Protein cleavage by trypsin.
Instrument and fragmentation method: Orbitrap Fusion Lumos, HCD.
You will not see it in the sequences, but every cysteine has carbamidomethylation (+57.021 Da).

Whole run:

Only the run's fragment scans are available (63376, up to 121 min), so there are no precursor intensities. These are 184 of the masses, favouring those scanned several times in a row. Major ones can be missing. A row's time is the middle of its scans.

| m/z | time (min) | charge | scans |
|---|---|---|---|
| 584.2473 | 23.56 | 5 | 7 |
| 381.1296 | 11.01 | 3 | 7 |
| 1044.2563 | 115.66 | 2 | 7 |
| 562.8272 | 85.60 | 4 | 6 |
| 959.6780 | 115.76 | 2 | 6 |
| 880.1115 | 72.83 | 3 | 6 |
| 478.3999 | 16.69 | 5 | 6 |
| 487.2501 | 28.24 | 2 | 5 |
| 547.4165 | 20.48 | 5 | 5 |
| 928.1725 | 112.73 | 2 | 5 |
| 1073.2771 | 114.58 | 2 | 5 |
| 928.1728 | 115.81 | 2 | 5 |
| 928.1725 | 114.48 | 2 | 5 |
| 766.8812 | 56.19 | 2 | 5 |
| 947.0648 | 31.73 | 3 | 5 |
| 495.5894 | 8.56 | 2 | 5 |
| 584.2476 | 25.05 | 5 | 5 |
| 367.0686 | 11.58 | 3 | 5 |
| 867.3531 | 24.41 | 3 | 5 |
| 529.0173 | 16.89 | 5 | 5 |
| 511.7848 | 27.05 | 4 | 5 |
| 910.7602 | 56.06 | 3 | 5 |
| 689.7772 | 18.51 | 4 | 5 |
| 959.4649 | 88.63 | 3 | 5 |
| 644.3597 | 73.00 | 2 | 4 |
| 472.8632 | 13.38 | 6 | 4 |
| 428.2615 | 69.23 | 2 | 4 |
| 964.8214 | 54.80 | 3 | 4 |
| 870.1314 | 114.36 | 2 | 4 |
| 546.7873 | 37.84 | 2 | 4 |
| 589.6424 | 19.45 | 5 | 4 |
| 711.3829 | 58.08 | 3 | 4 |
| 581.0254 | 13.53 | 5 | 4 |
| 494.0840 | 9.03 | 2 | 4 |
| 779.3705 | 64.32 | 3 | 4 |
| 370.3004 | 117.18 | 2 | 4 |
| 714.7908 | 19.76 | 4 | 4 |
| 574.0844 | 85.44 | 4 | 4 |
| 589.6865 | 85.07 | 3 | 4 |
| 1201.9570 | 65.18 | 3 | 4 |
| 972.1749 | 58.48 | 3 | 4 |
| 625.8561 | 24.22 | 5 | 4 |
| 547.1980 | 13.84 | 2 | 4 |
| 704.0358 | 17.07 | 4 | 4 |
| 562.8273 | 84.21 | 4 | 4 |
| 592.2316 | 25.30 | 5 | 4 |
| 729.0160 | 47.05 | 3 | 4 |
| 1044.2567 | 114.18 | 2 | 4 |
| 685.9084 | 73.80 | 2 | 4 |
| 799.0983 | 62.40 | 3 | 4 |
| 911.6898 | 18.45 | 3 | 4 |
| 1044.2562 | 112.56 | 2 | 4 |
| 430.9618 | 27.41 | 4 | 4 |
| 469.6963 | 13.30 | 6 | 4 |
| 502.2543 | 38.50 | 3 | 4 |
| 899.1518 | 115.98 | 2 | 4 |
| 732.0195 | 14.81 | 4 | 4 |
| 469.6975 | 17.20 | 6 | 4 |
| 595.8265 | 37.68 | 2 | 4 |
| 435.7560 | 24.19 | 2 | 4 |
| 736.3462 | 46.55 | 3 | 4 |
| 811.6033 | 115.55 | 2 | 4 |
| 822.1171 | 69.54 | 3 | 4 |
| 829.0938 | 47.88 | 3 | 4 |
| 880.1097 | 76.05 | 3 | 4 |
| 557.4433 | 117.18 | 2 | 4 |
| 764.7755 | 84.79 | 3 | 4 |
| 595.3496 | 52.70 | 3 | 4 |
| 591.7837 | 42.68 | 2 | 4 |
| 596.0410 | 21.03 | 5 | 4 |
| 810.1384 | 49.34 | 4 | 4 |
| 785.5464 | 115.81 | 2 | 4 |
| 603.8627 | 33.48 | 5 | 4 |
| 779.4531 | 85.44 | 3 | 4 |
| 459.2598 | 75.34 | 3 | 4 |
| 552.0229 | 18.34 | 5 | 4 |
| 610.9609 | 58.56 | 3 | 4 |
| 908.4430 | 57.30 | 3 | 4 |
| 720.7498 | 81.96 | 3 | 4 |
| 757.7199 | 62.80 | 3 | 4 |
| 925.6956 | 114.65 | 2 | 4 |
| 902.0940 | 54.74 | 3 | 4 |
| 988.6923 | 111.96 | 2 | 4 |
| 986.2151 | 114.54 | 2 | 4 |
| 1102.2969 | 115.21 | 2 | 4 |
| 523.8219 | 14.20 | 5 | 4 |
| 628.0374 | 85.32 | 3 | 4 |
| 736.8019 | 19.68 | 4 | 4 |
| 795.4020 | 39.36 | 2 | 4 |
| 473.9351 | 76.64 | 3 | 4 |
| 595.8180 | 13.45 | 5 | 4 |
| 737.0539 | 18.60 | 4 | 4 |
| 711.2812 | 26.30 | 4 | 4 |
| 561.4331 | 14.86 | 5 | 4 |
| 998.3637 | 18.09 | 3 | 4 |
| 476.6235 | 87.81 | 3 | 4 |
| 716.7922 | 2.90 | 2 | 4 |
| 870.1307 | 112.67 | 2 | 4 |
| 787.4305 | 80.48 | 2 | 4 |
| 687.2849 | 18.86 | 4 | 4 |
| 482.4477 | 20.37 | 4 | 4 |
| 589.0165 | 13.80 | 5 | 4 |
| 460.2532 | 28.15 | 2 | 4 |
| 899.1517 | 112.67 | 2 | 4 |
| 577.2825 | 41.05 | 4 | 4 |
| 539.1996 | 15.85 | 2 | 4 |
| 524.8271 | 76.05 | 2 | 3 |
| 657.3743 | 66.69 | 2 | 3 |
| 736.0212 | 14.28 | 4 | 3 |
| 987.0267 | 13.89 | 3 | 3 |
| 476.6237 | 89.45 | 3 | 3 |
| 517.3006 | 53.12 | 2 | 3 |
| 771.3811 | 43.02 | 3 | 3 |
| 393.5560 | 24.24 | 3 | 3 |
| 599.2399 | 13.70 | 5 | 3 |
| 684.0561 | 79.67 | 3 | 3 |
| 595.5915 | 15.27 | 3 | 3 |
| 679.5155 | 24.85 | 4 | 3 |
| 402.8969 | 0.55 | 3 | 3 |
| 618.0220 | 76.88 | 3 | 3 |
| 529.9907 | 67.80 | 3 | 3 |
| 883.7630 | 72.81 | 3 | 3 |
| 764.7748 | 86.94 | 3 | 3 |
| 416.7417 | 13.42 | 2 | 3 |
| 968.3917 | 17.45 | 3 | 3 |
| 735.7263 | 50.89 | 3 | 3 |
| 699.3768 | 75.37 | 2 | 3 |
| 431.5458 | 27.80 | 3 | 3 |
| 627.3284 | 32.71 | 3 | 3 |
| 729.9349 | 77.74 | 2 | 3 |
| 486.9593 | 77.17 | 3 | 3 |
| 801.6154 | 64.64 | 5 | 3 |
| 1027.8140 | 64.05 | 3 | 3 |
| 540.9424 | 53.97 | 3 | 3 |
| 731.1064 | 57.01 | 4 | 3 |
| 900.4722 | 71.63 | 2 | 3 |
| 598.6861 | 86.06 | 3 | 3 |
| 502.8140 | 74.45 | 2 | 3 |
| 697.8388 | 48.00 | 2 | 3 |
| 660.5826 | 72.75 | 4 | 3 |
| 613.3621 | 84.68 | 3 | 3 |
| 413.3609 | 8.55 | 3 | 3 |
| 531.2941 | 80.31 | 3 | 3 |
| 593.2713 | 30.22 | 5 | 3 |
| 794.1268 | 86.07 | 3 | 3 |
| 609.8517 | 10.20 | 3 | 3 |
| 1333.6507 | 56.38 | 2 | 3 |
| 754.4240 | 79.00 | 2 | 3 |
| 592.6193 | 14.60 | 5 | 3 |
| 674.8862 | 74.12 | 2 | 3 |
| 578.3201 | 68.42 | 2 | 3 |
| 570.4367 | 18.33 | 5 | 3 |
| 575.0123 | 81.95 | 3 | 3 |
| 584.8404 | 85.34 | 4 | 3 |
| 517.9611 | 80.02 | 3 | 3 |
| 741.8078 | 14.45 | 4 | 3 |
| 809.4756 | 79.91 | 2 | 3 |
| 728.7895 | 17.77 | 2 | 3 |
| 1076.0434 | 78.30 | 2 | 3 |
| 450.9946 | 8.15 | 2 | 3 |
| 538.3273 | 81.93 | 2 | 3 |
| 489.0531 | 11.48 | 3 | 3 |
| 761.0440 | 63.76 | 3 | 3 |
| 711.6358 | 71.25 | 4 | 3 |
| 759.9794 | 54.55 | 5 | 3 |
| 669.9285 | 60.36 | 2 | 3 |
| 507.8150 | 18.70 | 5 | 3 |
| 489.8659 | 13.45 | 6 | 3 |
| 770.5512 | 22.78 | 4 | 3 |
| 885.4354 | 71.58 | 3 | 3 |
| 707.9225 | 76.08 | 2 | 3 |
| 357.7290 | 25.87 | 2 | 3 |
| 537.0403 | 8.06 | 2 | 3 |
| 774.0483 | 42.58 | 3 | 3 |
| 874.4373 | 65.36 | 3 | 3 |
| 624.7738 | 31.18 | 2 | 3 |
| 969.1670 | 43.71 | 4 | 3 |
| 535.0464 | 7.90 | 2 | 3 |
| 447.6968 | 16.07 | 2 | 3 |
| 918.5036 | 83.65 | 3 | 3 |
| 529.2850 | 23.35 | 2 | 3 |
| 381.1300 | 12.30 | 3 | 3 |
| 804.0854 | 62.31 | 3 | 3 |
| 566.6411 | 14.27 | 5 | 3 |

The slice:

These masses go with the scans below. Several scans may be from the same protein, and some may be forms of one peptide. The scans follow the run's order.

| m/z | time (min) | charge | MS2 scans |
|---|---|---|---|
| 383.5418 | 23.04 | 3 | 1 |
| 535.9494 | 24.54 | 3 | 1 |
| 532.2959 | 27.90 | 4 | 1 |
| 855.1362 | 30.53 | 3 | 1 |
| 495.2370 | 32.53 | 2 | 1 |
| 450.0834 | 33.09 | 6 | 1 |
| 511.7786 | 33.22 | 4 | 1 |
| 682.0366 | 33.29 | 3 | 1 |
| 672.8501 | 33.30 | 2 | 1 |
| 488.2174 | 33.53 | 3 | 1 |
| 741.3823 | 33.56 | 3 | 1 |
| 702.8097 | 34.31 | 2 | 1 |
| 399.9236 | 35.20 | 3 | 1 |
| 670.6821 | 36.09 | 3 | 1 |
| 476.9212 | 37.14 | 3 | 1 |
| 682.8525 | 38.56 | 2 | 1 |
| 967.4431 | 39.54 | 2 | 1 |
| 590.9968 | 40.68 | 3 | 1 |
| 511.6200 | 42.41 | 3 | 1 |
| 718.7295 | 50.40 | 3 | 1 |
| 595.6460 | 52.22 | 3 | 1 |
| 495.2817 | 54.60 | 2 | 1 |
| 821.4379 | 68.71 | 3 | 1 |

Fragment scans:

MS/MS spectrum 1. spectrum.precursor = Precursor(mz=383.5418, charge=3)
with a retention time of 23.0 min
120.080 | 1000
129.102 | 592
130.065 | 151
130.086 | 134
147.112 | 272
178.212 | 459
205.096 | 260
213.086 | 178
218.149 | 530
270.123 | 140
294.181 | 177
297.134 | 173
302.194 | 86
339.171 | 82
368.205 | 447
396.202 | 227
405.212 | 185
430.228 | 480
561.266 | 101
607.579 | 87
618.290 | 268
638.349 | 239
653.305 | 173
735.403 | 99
Peptide: QWVPSKEFK [0.99]
Ion assignments:
* 147.112 = y1
* 294.181 = y2
* 638.349 = y5
* 735.403 = y6
* 368.205 = y6²⁺
* 129.102 = y1-H2O
* 130.086 = y1-NH3
* 405.212 = y3-H2O
* 297.134 = b2-H2O
* 396.202 = b3-H2O
* 120.080 = immonium F

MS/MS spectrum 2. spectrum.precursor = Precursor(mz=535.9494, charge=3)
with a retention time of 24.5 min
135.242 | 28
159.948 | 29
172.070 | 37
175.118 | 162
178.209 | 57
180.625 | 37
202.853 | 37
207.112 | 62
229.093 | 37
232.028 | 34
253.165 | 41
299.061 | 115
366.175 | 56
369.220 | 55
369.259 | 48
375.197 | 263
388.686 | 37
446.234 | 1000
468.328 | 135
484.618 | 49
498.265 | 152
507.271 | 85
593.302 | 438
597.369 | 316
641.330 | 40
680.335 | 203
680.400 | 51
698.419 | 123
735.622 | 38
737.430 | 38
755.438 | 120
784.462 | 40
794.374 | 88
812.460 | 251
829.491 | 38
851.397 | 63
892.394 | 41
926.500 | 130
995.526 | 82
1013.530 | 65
Peptide: LRVVETGGNSFAAER [0.99]
Ion assignments:
* 175.118 = y1
* 375.197 = y3
* 446.234 = y4
* 593.302 = y5
* 680.335 = y6
* 794.374 = y7
* 851.397 = y8
* 369.259 = b3
* 468.328 = b4
* 597.369 = b5
* 698.419 = b6
* 755.438 = b7
* 812.460 = b8
* 926.500 = b9
* 1013.530 = b10
* 507.271 = b10²⁺
* 388.686 = y7-H2O²⁺
* 253.165 = b2-NH3
* 680.400 = b6-H2O
* 737.430 = b7-H2O
* 369.220 = b7-H2O²⁺
* 995.526 = b10-H2O
* 498.265 = b10-H2O²⁺
* 784.462 = a8
* 172.070 = int. GN
* 229.093 = int. GGN

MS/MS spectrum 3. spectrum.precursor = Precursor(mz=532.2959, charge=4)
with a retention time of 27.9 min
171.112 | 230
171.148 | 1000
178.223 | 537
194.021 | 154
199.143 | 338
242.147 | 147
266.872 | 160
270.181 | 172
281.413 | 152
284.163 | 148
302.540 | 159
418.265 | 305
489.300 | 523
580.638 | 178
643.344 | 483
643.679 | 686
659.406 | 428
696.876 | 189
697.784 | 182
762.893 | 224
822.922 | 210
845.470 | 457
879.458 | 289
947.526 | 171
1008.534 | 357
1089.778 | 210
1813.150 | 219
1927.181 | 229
Peptide: VVAVLHDKQQYGEGIATAVK [0.99]
Ion assignments:
* 418.265 = y4
* 489.300 = y5
* 659.406 = y7
* 845.470 = y9
* 1008.534 = y10
* 696.876 = y13²⁺
* 822.922 = y15²⁺
* 879.458 = y16²⁺
* 643.344 = y18³⁺
* 199.143 = b2
* 270.181 = b3
* 762.893 = b14²⁺
* 171.148 = a2
* 171.112 = int. VA
* 643.679 = y18³⁺+i

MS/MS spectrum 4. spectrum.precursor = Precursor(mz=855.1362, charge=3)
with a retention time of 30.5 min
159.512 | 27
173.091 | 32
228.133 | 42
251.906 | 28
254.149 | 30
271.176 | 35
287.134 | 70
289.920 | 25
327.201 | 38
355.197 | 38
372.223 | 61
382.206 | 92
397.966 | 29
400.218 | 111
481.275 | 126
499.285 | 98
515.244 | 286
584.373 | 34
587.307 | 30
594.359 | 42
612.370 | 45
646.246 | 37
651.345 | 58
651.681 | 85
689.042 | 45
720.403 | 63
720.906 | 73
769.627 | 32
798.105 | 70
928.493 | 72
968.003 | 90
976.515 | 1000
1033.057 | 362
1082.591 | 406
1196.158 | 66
Peptide: TAGGIVLPGSAAEKPNRGEVVAVGTGR [0.60]; else other [0.40]
Ion assignments:
* 720.403 = y14²⁺
* 976.515 = y20²⁺
* 1033.057 = y21²⁺
* 1082.591 = y22²⁺
* 1196.158 = y25²⁺
* 173.091 = b2
* 287.134 = b4
* 400.218 = b5
* 499.285 = b6
* 612.370 = b7
* 968.003 = y20-NH3²⁺
* 382.206 = b5-H2O
* 481.275 = b6-H2O
* 594.359 = b7-H2O
* 372.223 = a5
* 584.373 = a7
* 228.133 = int. GGI
* 327.201 = int. GGIV
* 355.197 = int. EKP
* 720.906 = y14²⁺+i

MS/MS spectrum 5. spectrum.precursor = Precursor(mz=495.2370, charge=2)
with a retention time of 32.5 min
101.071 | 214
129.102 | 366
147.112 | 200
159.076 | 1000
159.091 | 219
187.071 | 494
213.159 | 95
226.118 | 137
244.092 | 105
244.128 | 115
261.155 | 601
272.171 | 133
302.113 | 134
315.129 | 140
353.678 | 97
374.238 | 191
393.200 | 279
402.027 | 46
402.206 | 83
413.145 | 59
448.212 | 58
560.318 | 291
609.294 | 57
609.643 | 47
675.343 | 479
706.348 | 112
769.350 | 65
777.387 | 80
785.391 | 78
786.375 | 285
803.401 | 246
Peptide: DAQDWLNK [0.99]
Ion assignments:
* 147.112 = y1
* 261.155 = y2
* 374.238 = y3
* 560.318 = y4
* 675.343 = y5
* 803.401 = y6
* 402.206 = y6²⁺
* 187.071 = b2
* 315.129 = b3
* 129.102 = y1-H2O
* 244.128 = y2-NH3
* 785.391 = y6-H2O
* 786.375 = y6-NH3
* 393.200 = y6-H2O²⁺
* 159.076 = a2
* 244.092 = int. QD
* 302.113 = int. DW
* 101.071 = immonium Q
* 159.091 = immonium W

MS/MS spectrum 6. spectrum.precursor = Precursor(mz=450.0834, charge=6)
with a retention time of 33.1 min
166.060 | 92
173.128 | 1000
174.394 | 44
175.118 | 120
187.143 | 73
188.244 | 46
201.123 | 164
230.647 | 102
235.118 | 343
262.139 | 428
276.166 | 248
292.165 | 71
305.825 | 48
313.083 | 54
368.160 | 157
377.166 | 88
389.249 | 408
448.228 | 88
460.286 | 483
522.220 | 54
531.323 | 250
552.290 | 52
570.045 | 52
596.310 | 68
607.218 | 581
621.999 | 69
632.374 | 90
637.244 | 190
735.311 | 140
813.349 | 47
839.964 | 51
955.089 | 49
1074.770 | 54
Peptide: SLPHVNVGTIGHVDHGKTTLTAALTR [0.90]
Ion assignments:
* 175.118 = y1
* 276.166 = y2
* 389.249 = y3
* 460.286 = y4
* 230.647 = y4²⁺
* 531.323 = y5
* 632.374 = y6
* 201.123 = b2
* 173.128 = a2
* 235.118 = int. PH
* 448.228 = int. PHVN

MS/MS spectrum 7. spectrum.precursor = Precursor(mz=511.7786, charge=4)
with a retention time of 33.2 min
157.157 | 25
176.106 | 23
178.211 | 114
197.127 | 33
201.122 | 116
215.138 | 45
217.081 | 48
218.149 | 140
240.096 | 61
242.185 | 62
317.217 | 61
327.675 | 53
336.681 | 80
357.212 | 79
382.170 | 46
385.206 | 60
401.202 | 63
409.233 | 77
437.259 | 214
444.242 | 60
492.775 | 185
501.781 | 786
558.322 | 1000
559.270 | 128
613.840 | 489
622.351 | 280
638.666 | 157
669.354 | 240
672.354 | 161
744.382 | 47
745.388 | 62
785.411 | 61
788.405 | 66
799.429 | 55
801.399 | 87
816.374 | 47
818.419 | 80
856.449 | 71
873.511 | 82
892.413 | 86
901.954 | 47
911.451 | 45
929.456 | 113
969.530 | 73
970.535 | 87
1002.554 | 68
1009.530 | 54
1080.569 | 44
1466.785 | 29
Peptide: IKDLSDEQIETLRGEVAK [0.99]
Ion assignments:
* 218.149 = y2
* 317.217 = y3
* 873.511 = y8
* 437.259 = y8²⁺
* 1002.554 = y9
* 501.781 = y9²⁺
* 558.322 = y10²⁺
* 622.351 = y11²⁺
* 744.382 = y13²⁺
* 901.954 = y16²⁺
* 242.185 = b2
* 357.212 = b3
* 672.354 = b6
* 336.681 = b6²⁺
* 801.399 = b7
* 401.202 = b7²⁺
* 929.456 = b8
* 201.122 = y2-NH3
* 492.775 = y9-H2O²⁺
* 613.840 = y11-NH3²⁺
* 327.675 = b6-H2O²⁺
* 911.451 = b8-H2O
* 197.127 = int. TL-H2O
* 215.138 = int. TL
* 444.242 = int. KDLS

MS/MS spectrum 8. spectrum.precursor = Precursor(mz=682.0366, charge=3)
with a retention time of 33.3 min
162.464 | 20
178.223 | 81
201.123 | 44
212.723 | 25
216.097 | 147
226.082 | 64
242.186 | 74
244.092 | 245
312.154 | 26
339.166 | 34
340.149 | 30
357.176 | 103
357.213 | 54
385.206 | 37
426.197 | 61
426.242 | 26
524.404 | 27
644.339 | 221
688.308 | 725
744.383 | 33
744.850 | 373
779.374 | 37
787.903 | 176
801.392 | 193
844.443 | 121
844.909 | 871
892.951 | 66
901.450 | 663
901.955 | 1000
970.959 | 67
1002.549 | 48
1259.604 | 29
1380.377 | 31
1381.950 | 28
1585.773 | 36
The same neutral mass as scan 7, in a different charge state and at about the same time. The peaks in common include scan 7's b2, b3, b7, y9, y13²⁺ and y16²⁺.
Peptide: IKDLSDEQIETLRGEVAK [0.90]
Ion assignments:
* 1002.549 = y9
* 744.383 = y13²⁺
* 787.903 = y14²⁺
* 844.443 = y15²⁺
* 901.955 = y16²⁺
* 644.339 = y17³⁺
* 242.186 = b2
* 357.213 = b3
* 801.392 = b7
* 201.123 = y2-NH3
* 779.374 = y14-NH3²⁺
* 892.951 = y16-H2O²⁺
* 357.176 = int. GEVA

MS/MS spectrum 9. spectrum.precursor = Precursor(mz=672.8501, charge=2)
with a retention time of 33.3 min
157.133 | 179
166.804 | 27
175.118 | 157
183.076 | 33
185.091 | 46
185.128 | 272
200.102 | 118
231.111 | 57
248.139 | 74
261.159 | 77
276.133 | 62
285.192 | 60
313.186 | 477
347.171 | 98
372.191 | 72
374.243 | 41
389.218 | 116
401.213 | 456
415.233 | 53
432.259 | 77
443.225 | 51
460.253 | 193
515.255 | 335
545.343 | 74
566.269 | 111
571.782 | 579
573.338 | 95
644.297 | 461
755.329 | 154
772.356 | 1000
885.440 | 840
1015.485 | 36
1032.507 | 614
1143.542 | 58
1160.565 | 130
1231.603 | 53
Peptide: LAQFLQENPER [0.99]
Ion assignments:
* 175.118 = y1
* 401.213 = y3
* 515.255 = y4
* 644.297 = y5
* 772.356 = y6
* 885.440 = y7
* 443.225 = y7²⁺
* 1032.507 = y8
* 1160.565 = y9
* 1231.603 = y10
* 185.128 = b2
* 313.186 = b3
* 460.253 = b4
* 573.338 = b5
* 755.329 = y6-NH3
* 1015.485 = y8-NH3
* 1143.542 = y9-NH3
* 571.782 = y9-H2O²⁺
* 157.133 = a2
* 285.192 = a3
* 432.259 = a4
* 545.343 = a5
* 200.102 = int. AQ
* 248.139 = int. QF-CO
* 261.159 = int. FL
* 276.133 = int. QF
* 347.171 = int. AQF
* 389.218 = int. QFL

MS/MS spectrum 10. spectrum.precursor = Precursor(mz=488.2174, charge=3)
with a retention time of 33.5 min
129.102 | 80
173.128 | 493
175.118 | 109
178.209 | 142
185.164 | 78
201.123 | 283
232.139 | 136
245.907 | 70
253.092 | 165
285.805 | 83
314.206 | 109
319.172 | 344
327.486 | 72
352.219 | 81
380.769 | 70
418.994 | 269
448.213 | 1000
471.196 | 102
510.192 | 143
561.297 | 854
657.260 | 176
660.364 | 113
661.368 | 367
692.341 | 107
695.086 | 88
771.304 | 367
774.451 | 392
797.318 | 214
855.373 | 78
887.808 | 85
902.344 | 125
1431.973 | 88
Peptide: DHGEAFNMLESGR [0.99]
Ion assignments:
* 175.118 = y1
* 232.139 = y2
* 319.172 = y3
* 448.213 = y4
* 561.297 = y5
* 692.341 = y6
* 253.092 = b2
* 510.192 = b5
* 657.260 = b6
* 771.304 = b7
* 902.344 = b8

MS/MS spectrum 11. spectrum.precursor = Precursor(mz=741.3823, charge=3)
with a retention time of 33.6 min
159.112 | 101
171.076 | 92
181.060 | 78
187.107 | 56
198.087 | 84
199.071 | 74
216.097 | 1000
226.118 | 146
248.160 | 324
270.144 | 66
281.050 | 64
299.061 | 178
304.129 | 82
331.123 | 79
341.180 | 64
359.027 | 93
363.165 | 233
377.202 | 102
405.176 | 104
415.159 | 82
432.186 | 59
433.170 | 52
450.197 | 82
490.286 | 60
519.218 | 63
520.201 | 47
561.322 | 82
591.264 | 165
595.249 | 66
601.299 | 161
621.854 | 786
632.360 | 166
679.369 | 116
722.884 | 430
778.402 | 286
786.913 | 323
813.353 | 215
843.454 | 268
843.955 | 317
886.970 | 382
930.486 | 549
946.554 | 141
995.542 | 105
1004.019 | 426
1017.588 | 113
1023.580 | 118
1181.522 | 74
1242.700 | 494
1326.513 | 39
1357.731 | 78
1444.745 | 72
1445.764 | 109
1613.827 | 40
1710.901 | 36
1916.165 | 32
Peptide: TNFSSLQSDPQASKVAALETK [0.99]
Ion assignments:
* 248.160 = y2
* 377.202 = y3
* 490.286 = y4
* 561.322 = y5
* 632.360 = y6
* 946.554 = y9
* 1017.588 = y10
* 1242.700 = y12
* 621.854 = y12²⁺
* 1357.731 = y13
* 679.369 = y13²⁺
* 722.884 = y14²⁺
* 786.913 = y15²⁺
* 843.454 = y16²⁺
* 886.970 = y17²⁺
* 930.486 = y18²⁺
* 1004.019 = y19²⁺
* 216.097 = b2
* 363.165 = b3
* 450.197 = b4
* 778.402 = y15-NH3²⁺
* 198.087 = b2-H2O
* 199.071 = b2-NH3
* 432.186 = b4-H2O
* 433.170 = b4-NH3
* 519.218 = b5-H2O
* 520.201 = b5-NH3
* 226.118 = int. PQ
* 331.123 = int. QSD
* 843.955 = y16²⁺+i

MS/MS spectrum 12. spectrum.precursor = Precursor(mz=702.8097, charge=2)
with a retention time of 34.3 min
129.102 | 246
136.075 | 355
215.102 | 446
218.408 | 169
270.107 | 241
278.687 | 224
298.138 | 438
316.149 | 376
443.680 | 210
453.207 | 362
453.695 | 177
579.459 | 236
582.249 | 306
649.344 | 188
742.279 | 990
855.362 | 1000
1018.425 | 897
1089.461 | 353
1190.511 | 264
Peptide: VDTAYLCEYRD [0.99]
Ion assignments:
* 453.207 = y3
* 582.249 = y4
* 742.279 = y5
* 855.362 = y6
* 1018.425 = y7
* 1089.461 = y8
* 1190.511 = y9
* 215.102 = b2
* 316.149 = b3
* 298.138 = b3-H2O
* 136.075 = immonium Y

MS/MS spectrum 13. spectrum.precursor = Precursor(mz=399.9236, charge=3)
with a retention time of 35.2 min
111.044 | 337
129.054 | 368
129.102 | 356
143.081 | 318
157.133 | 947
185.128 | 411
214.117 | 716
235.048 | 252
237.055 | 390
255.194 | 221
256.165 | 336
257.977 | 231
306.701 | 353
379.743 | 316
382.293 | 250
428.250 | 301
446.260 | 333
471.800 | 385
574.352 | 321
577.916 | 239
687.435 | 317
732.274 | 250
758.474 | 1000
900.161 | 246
Peptide: IAAAIALKDLAK [0.99]
Ion assignments:
* 446.260 = y4
* 574.352 = y5
* 687.435 = y6
* 758.474 = y7
* 379.743 = y7²⁺
* 471.800 = y9²⁺
* 185.128 = b2
* 256.165 = b3
* 129.102 = y1-H2O
* 428.250 = y4-H2O
* 157.133 = a2
* 143.081 = int. AA
* 214.117 = int. AAA

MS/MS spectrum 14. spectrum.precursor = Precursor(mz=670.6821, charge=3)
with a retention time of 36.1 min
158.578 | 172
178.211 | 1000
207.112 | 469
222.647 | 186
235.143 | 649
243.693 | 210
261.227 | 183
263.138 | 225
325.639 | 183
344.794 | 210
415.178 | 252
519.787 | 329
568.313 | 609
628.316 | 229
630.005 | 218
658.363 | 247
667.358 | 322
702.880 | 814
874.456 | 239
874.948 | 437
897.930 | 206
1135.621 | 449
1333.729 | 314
Peptide: VYDEVAPTPHDQLGLVTR [0.90]
Ion assignments:
* 519.787 = y9²⁺
* 1135.621 = y10
* 568.313 = y10²⁺
* 1333.729 = y12
* 667.358 = y12²⁺
* 702.880 = y13²⁺
* 874.456 = y16²⁺
* 263.138 = b2
* 658.363 = y12-H2O²⁺
* 235.143 = a2
* 415.178 = int. DEVA

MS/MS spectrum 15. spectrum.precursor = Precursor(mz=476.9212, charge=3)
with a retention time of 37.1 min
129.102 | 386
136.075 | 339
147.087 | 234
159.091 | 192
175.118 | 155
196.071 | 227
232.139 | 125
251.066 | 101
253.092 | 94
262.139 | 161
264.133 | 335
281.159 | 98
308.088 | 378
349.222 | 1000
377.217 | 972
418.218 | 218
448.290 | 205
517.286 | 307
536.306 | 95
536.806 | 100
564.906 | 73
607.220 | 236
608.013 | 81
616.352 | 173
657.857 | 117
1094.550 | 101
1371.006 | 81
Peptide: GGGWNVNKVVWGR [0.99]
Ion assignments:
* 175.118 = y1
* 232.139 = y2
* 418.218 = y3
* 517.286 = y4
* 616.352 = y5
* 536.306 = y9²⁺
* 657.857 = y11²⁺
* 159.091 = immonium W
* 536.806 = y9²⁺+i

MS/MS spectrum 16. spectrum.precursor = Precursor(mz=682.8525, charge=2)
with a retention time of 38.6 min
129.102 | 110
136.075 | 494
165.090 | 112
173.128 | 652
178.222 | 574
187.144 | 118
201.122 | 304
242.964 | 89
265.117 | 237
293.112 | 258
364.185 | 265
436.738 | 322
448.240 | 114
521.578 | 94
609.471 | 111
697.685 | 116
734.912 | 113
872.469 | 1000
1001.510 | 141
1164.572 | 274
Peptide: no reliable match

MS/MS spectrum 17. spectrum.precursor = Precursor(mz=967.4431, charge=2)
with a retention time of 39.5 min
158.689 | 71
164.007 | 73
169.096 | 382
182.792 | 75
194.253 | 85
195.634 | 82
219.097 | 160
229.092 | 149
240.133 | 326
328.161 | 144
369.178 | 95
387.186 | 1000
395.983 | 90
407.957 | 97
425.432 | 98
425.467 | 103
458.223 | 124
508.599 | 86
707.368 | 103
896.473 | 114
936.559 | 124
Peptide: NNVAGGTEVYAEEAAAPAAE [0.90]
Ion assignments:
* 219.097 = y2
* 387.186 = y4
* 458.223 = y5
* 229.092 = b2
* 328.161 = b3
* 369.178 = y4-H2O
* 169.096 = int. AP
* 240.133 = int. AAP

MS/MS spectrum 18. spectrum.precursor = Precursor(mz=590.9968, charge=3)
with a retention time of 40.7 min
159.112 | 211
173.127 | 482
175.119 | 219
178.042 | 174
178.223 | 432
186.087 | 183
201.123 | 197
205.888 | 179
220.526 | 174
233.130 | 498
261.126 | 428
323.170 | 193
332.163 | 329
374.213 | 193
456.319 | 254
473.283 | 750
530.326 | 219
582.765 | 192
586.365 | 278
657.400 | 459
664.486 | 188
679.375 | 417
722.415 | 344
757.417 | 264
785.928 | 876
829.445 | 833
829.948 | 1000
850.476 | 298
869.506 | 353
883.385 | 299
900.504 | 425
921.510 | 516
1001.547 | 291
Peptide: LSGGVSSWKADNLPLVK [0.90]
Ion assignments:
* 456.319 = y4
* 869.506 = y8
* 679.375 = y12²⁺
* 757.417 = y14²⁺
* 785.928 = y15²⁺
* 829.445 = y16²⁺
* 201.123 = b2
* 173.127 = a2
* 829.948 = y16²⁺+i

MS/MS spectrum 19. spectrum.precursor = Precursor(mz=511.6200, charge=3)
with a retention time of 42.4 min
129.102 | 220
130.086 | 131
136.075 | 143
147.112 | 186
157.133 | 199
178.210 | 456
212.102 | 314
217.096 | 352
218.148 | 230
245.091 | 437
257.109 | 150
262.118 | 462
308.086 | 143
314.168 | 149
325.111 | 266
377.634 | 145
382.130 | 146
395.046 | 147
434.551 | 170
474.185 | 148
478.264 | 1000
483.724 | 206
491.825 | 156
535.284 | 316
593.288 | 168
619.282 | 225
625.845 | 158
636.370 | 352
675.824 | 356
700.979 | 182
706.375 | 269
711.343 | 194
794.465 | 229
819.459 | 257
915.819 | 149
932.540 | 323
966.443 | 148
Peptide: FNPNKLLIDPYAK [0.99]
Ion assignments:
* 147.112 = y1
* 218.148 = y2
* 478.264 = y4
* 593.288 = y5
* 706.375 = y6
* 819.459 = y7
* 932.540 = y8
* 636.370 = y11²⁺
* 262.118 = b2
* 129.102 = y1-H2O
* 130.086 = y1-NH3
* 245.091 = b2-NH3
* 212.102 = int. NP
* 136.075 = immonium Y

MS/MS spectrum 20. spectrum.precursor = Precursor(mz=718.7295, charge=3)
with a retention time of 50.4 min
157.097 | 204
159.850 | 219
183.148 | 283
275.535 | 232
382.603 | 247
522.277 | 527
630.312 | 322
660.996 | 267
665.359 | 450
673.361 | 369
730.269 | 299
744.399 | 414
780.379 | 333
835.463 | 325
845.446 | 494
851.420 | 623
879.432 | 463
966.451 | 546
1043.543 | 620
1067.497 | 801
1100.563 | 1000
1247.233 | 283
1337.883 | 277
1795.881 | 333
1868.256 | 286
Peptide: GVATEIVVVSVGPTTAQEQLR [0.90]
Ion assignments:
* 673.361 = y5
* 744.399 = y6
* 845.446 = y7
* 1043.543 = y9
* 522.277 = y9²⁺
* 1100.563 = y10
* 157.097 = b2

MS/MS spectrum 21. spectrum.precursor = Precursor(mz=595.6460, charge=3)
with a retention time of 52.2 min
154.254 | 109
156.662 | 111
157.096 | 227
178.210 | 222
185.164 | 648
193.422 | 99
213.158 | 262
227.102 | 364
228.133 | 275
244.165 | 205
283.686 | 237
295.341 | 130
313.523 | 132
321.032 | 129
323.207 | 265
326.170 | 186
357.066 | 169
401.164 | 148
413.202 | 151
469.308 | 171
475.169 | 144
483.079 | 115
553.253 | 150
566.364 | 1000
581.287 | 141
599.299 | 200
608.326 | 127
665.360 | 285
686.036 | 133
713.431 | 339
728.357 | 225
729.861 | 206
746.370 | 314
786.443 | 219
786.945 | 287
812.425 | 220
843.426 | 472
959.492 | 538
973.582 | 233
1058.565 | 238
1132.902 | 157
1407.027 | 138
Peptide: VGAVDGDIVFFGADKFK [0.99]
Ion assignments:
* 665.360 = y6
* 812.425 = y7
* 959.492 = y8
* 1058.565 = y9
* 729.861 = y13²⁺
* 843.426 = y16²⁺
* 157.096 = b2
* 228.133 = b3
* 746.370 = b15²⁺
* 401.164 = int. DGDI

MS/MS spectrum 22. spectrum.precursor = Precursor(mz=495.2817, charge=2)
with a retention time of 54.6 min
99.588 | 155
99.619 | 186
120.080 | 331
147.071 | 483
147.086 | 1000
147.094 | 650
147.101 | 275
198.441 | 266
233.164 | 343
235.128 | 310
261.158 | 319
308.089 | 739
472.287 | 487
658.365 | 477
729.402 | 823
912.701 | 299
Peptide: LFAWPSLR [0.90]
Ion assignments:
* 472.287 = y4
* 658.365 = y5
* 729.402 = y6
* 261.158 = b2
* 233.164 = a2
* 120.080 = immonium F

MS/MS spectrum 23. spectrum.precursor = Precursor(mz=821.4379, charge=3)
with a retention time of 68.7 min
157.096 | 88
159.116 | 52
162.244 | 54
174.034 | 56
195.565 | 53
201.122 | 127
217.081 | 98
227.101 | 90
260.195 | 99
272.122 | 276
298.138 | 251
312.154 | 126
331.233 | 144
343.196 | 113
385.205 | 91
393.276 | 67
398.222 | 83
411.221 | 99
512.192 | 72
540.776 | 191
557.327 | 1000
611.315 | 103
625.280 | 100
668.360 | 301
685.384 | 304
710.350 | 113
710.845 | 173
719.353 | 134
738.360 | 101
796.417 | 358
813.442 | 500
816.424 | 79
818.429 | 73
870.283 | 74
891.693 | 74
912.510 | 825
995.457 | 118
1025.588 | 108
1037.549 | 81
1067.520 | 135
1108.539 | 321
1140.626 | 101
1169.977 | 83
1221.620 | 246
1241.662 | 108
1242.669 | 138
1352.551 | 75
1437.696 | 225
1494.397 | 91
Peptide: GVDVLEMHNLLTDIVQN(-nh3)KEALK [0.40]; else other [0.60]
Ion assignments:
* 260.195 = y2
* 331.233 = y3
* 685.384 = y6
* 343.196 = y6²⁺
* 813.442 = y7
* 912.510 = y8
* 1025.588 = y9
* 1140.626 = y10
* 1241.662 = y11
* 157.096 = b2
* 272.122 = b3
* 995.457 = b9
* 1108.539 = b10
* 1221.620 = b11
* 611.315 = b11²⁺
* 1437.696 = b13
* 719.353 = b13²⁺
* 668.360 = y6-NH3
* 796.417 = y7-NH3
* 398.222 = y7-H2O²⁺
* 1037.549 = y18-H2O²⁺
* 710.350 = b13-H2O²⁺
* 710.845 = b13-NH3²⁺
* 816.424 = b15-H2O²⁺
* 217.081 = int. TD
* 512.192 = int. EMHN
* 1242.669 = y11+i

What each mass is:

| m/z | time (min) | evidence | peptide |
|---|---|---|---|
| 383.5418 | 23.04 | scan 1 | QWVPSKEFK |
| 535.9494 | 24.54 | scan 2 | LRVVETGGNSFAAER |
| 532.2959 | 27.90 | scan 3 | VVAVLHDKQQYGEGIATAVK |
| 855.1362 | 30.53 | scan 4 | TAGGIVLPGSAAEKPNRGEVVAVGTGR (uncertain) |
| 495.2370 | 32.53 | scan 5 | DAQDWLNK |
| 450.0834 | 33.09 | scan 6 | SLPHVNVGTIGHVDHGKTTLTAALTR |
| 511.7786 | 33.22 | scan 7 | IKDLSDEQIETLRGEVAK |
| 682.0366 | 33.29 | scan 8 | IKDLSDEQIETLRGEVAK |
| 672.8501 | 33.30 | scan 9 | LAQFLQENPER |
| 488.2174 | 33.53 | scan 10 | DHGEAFNMLESGR |
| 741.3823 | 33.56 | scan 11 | TNFSSLQSDPQASKVAALETK |
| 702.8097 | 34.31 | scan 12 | VDTAYLCEYRD |
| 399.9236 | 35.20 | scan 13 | IAAAIALKDLAK |
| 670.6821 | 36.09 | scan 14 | VYDEVAPTPHDQLGLVTR |
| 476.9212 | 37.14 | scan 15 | GGGWNVNKVVWGR |
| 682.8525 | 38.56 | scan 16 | unknown |
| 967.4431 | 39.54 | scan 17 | NNVAGGTEVYAEEAAAPAAE |
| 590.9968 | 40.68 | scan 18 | LSGGVSSWKADNLPLVK |
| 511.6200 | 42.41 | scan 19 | FNPNKLLIDPYAK |
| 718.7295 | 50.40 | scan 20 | GVATEIVVVSVGPTTAQEQLR |
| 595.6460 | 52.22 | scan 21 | VGAVDGDIVFFGADKFK |
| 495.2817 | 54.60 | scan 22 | LFAWPSLR |
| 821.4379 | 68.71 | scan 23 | GVDVLEMHNLLTDIVQN(-nh3)KEALK (only a guess) |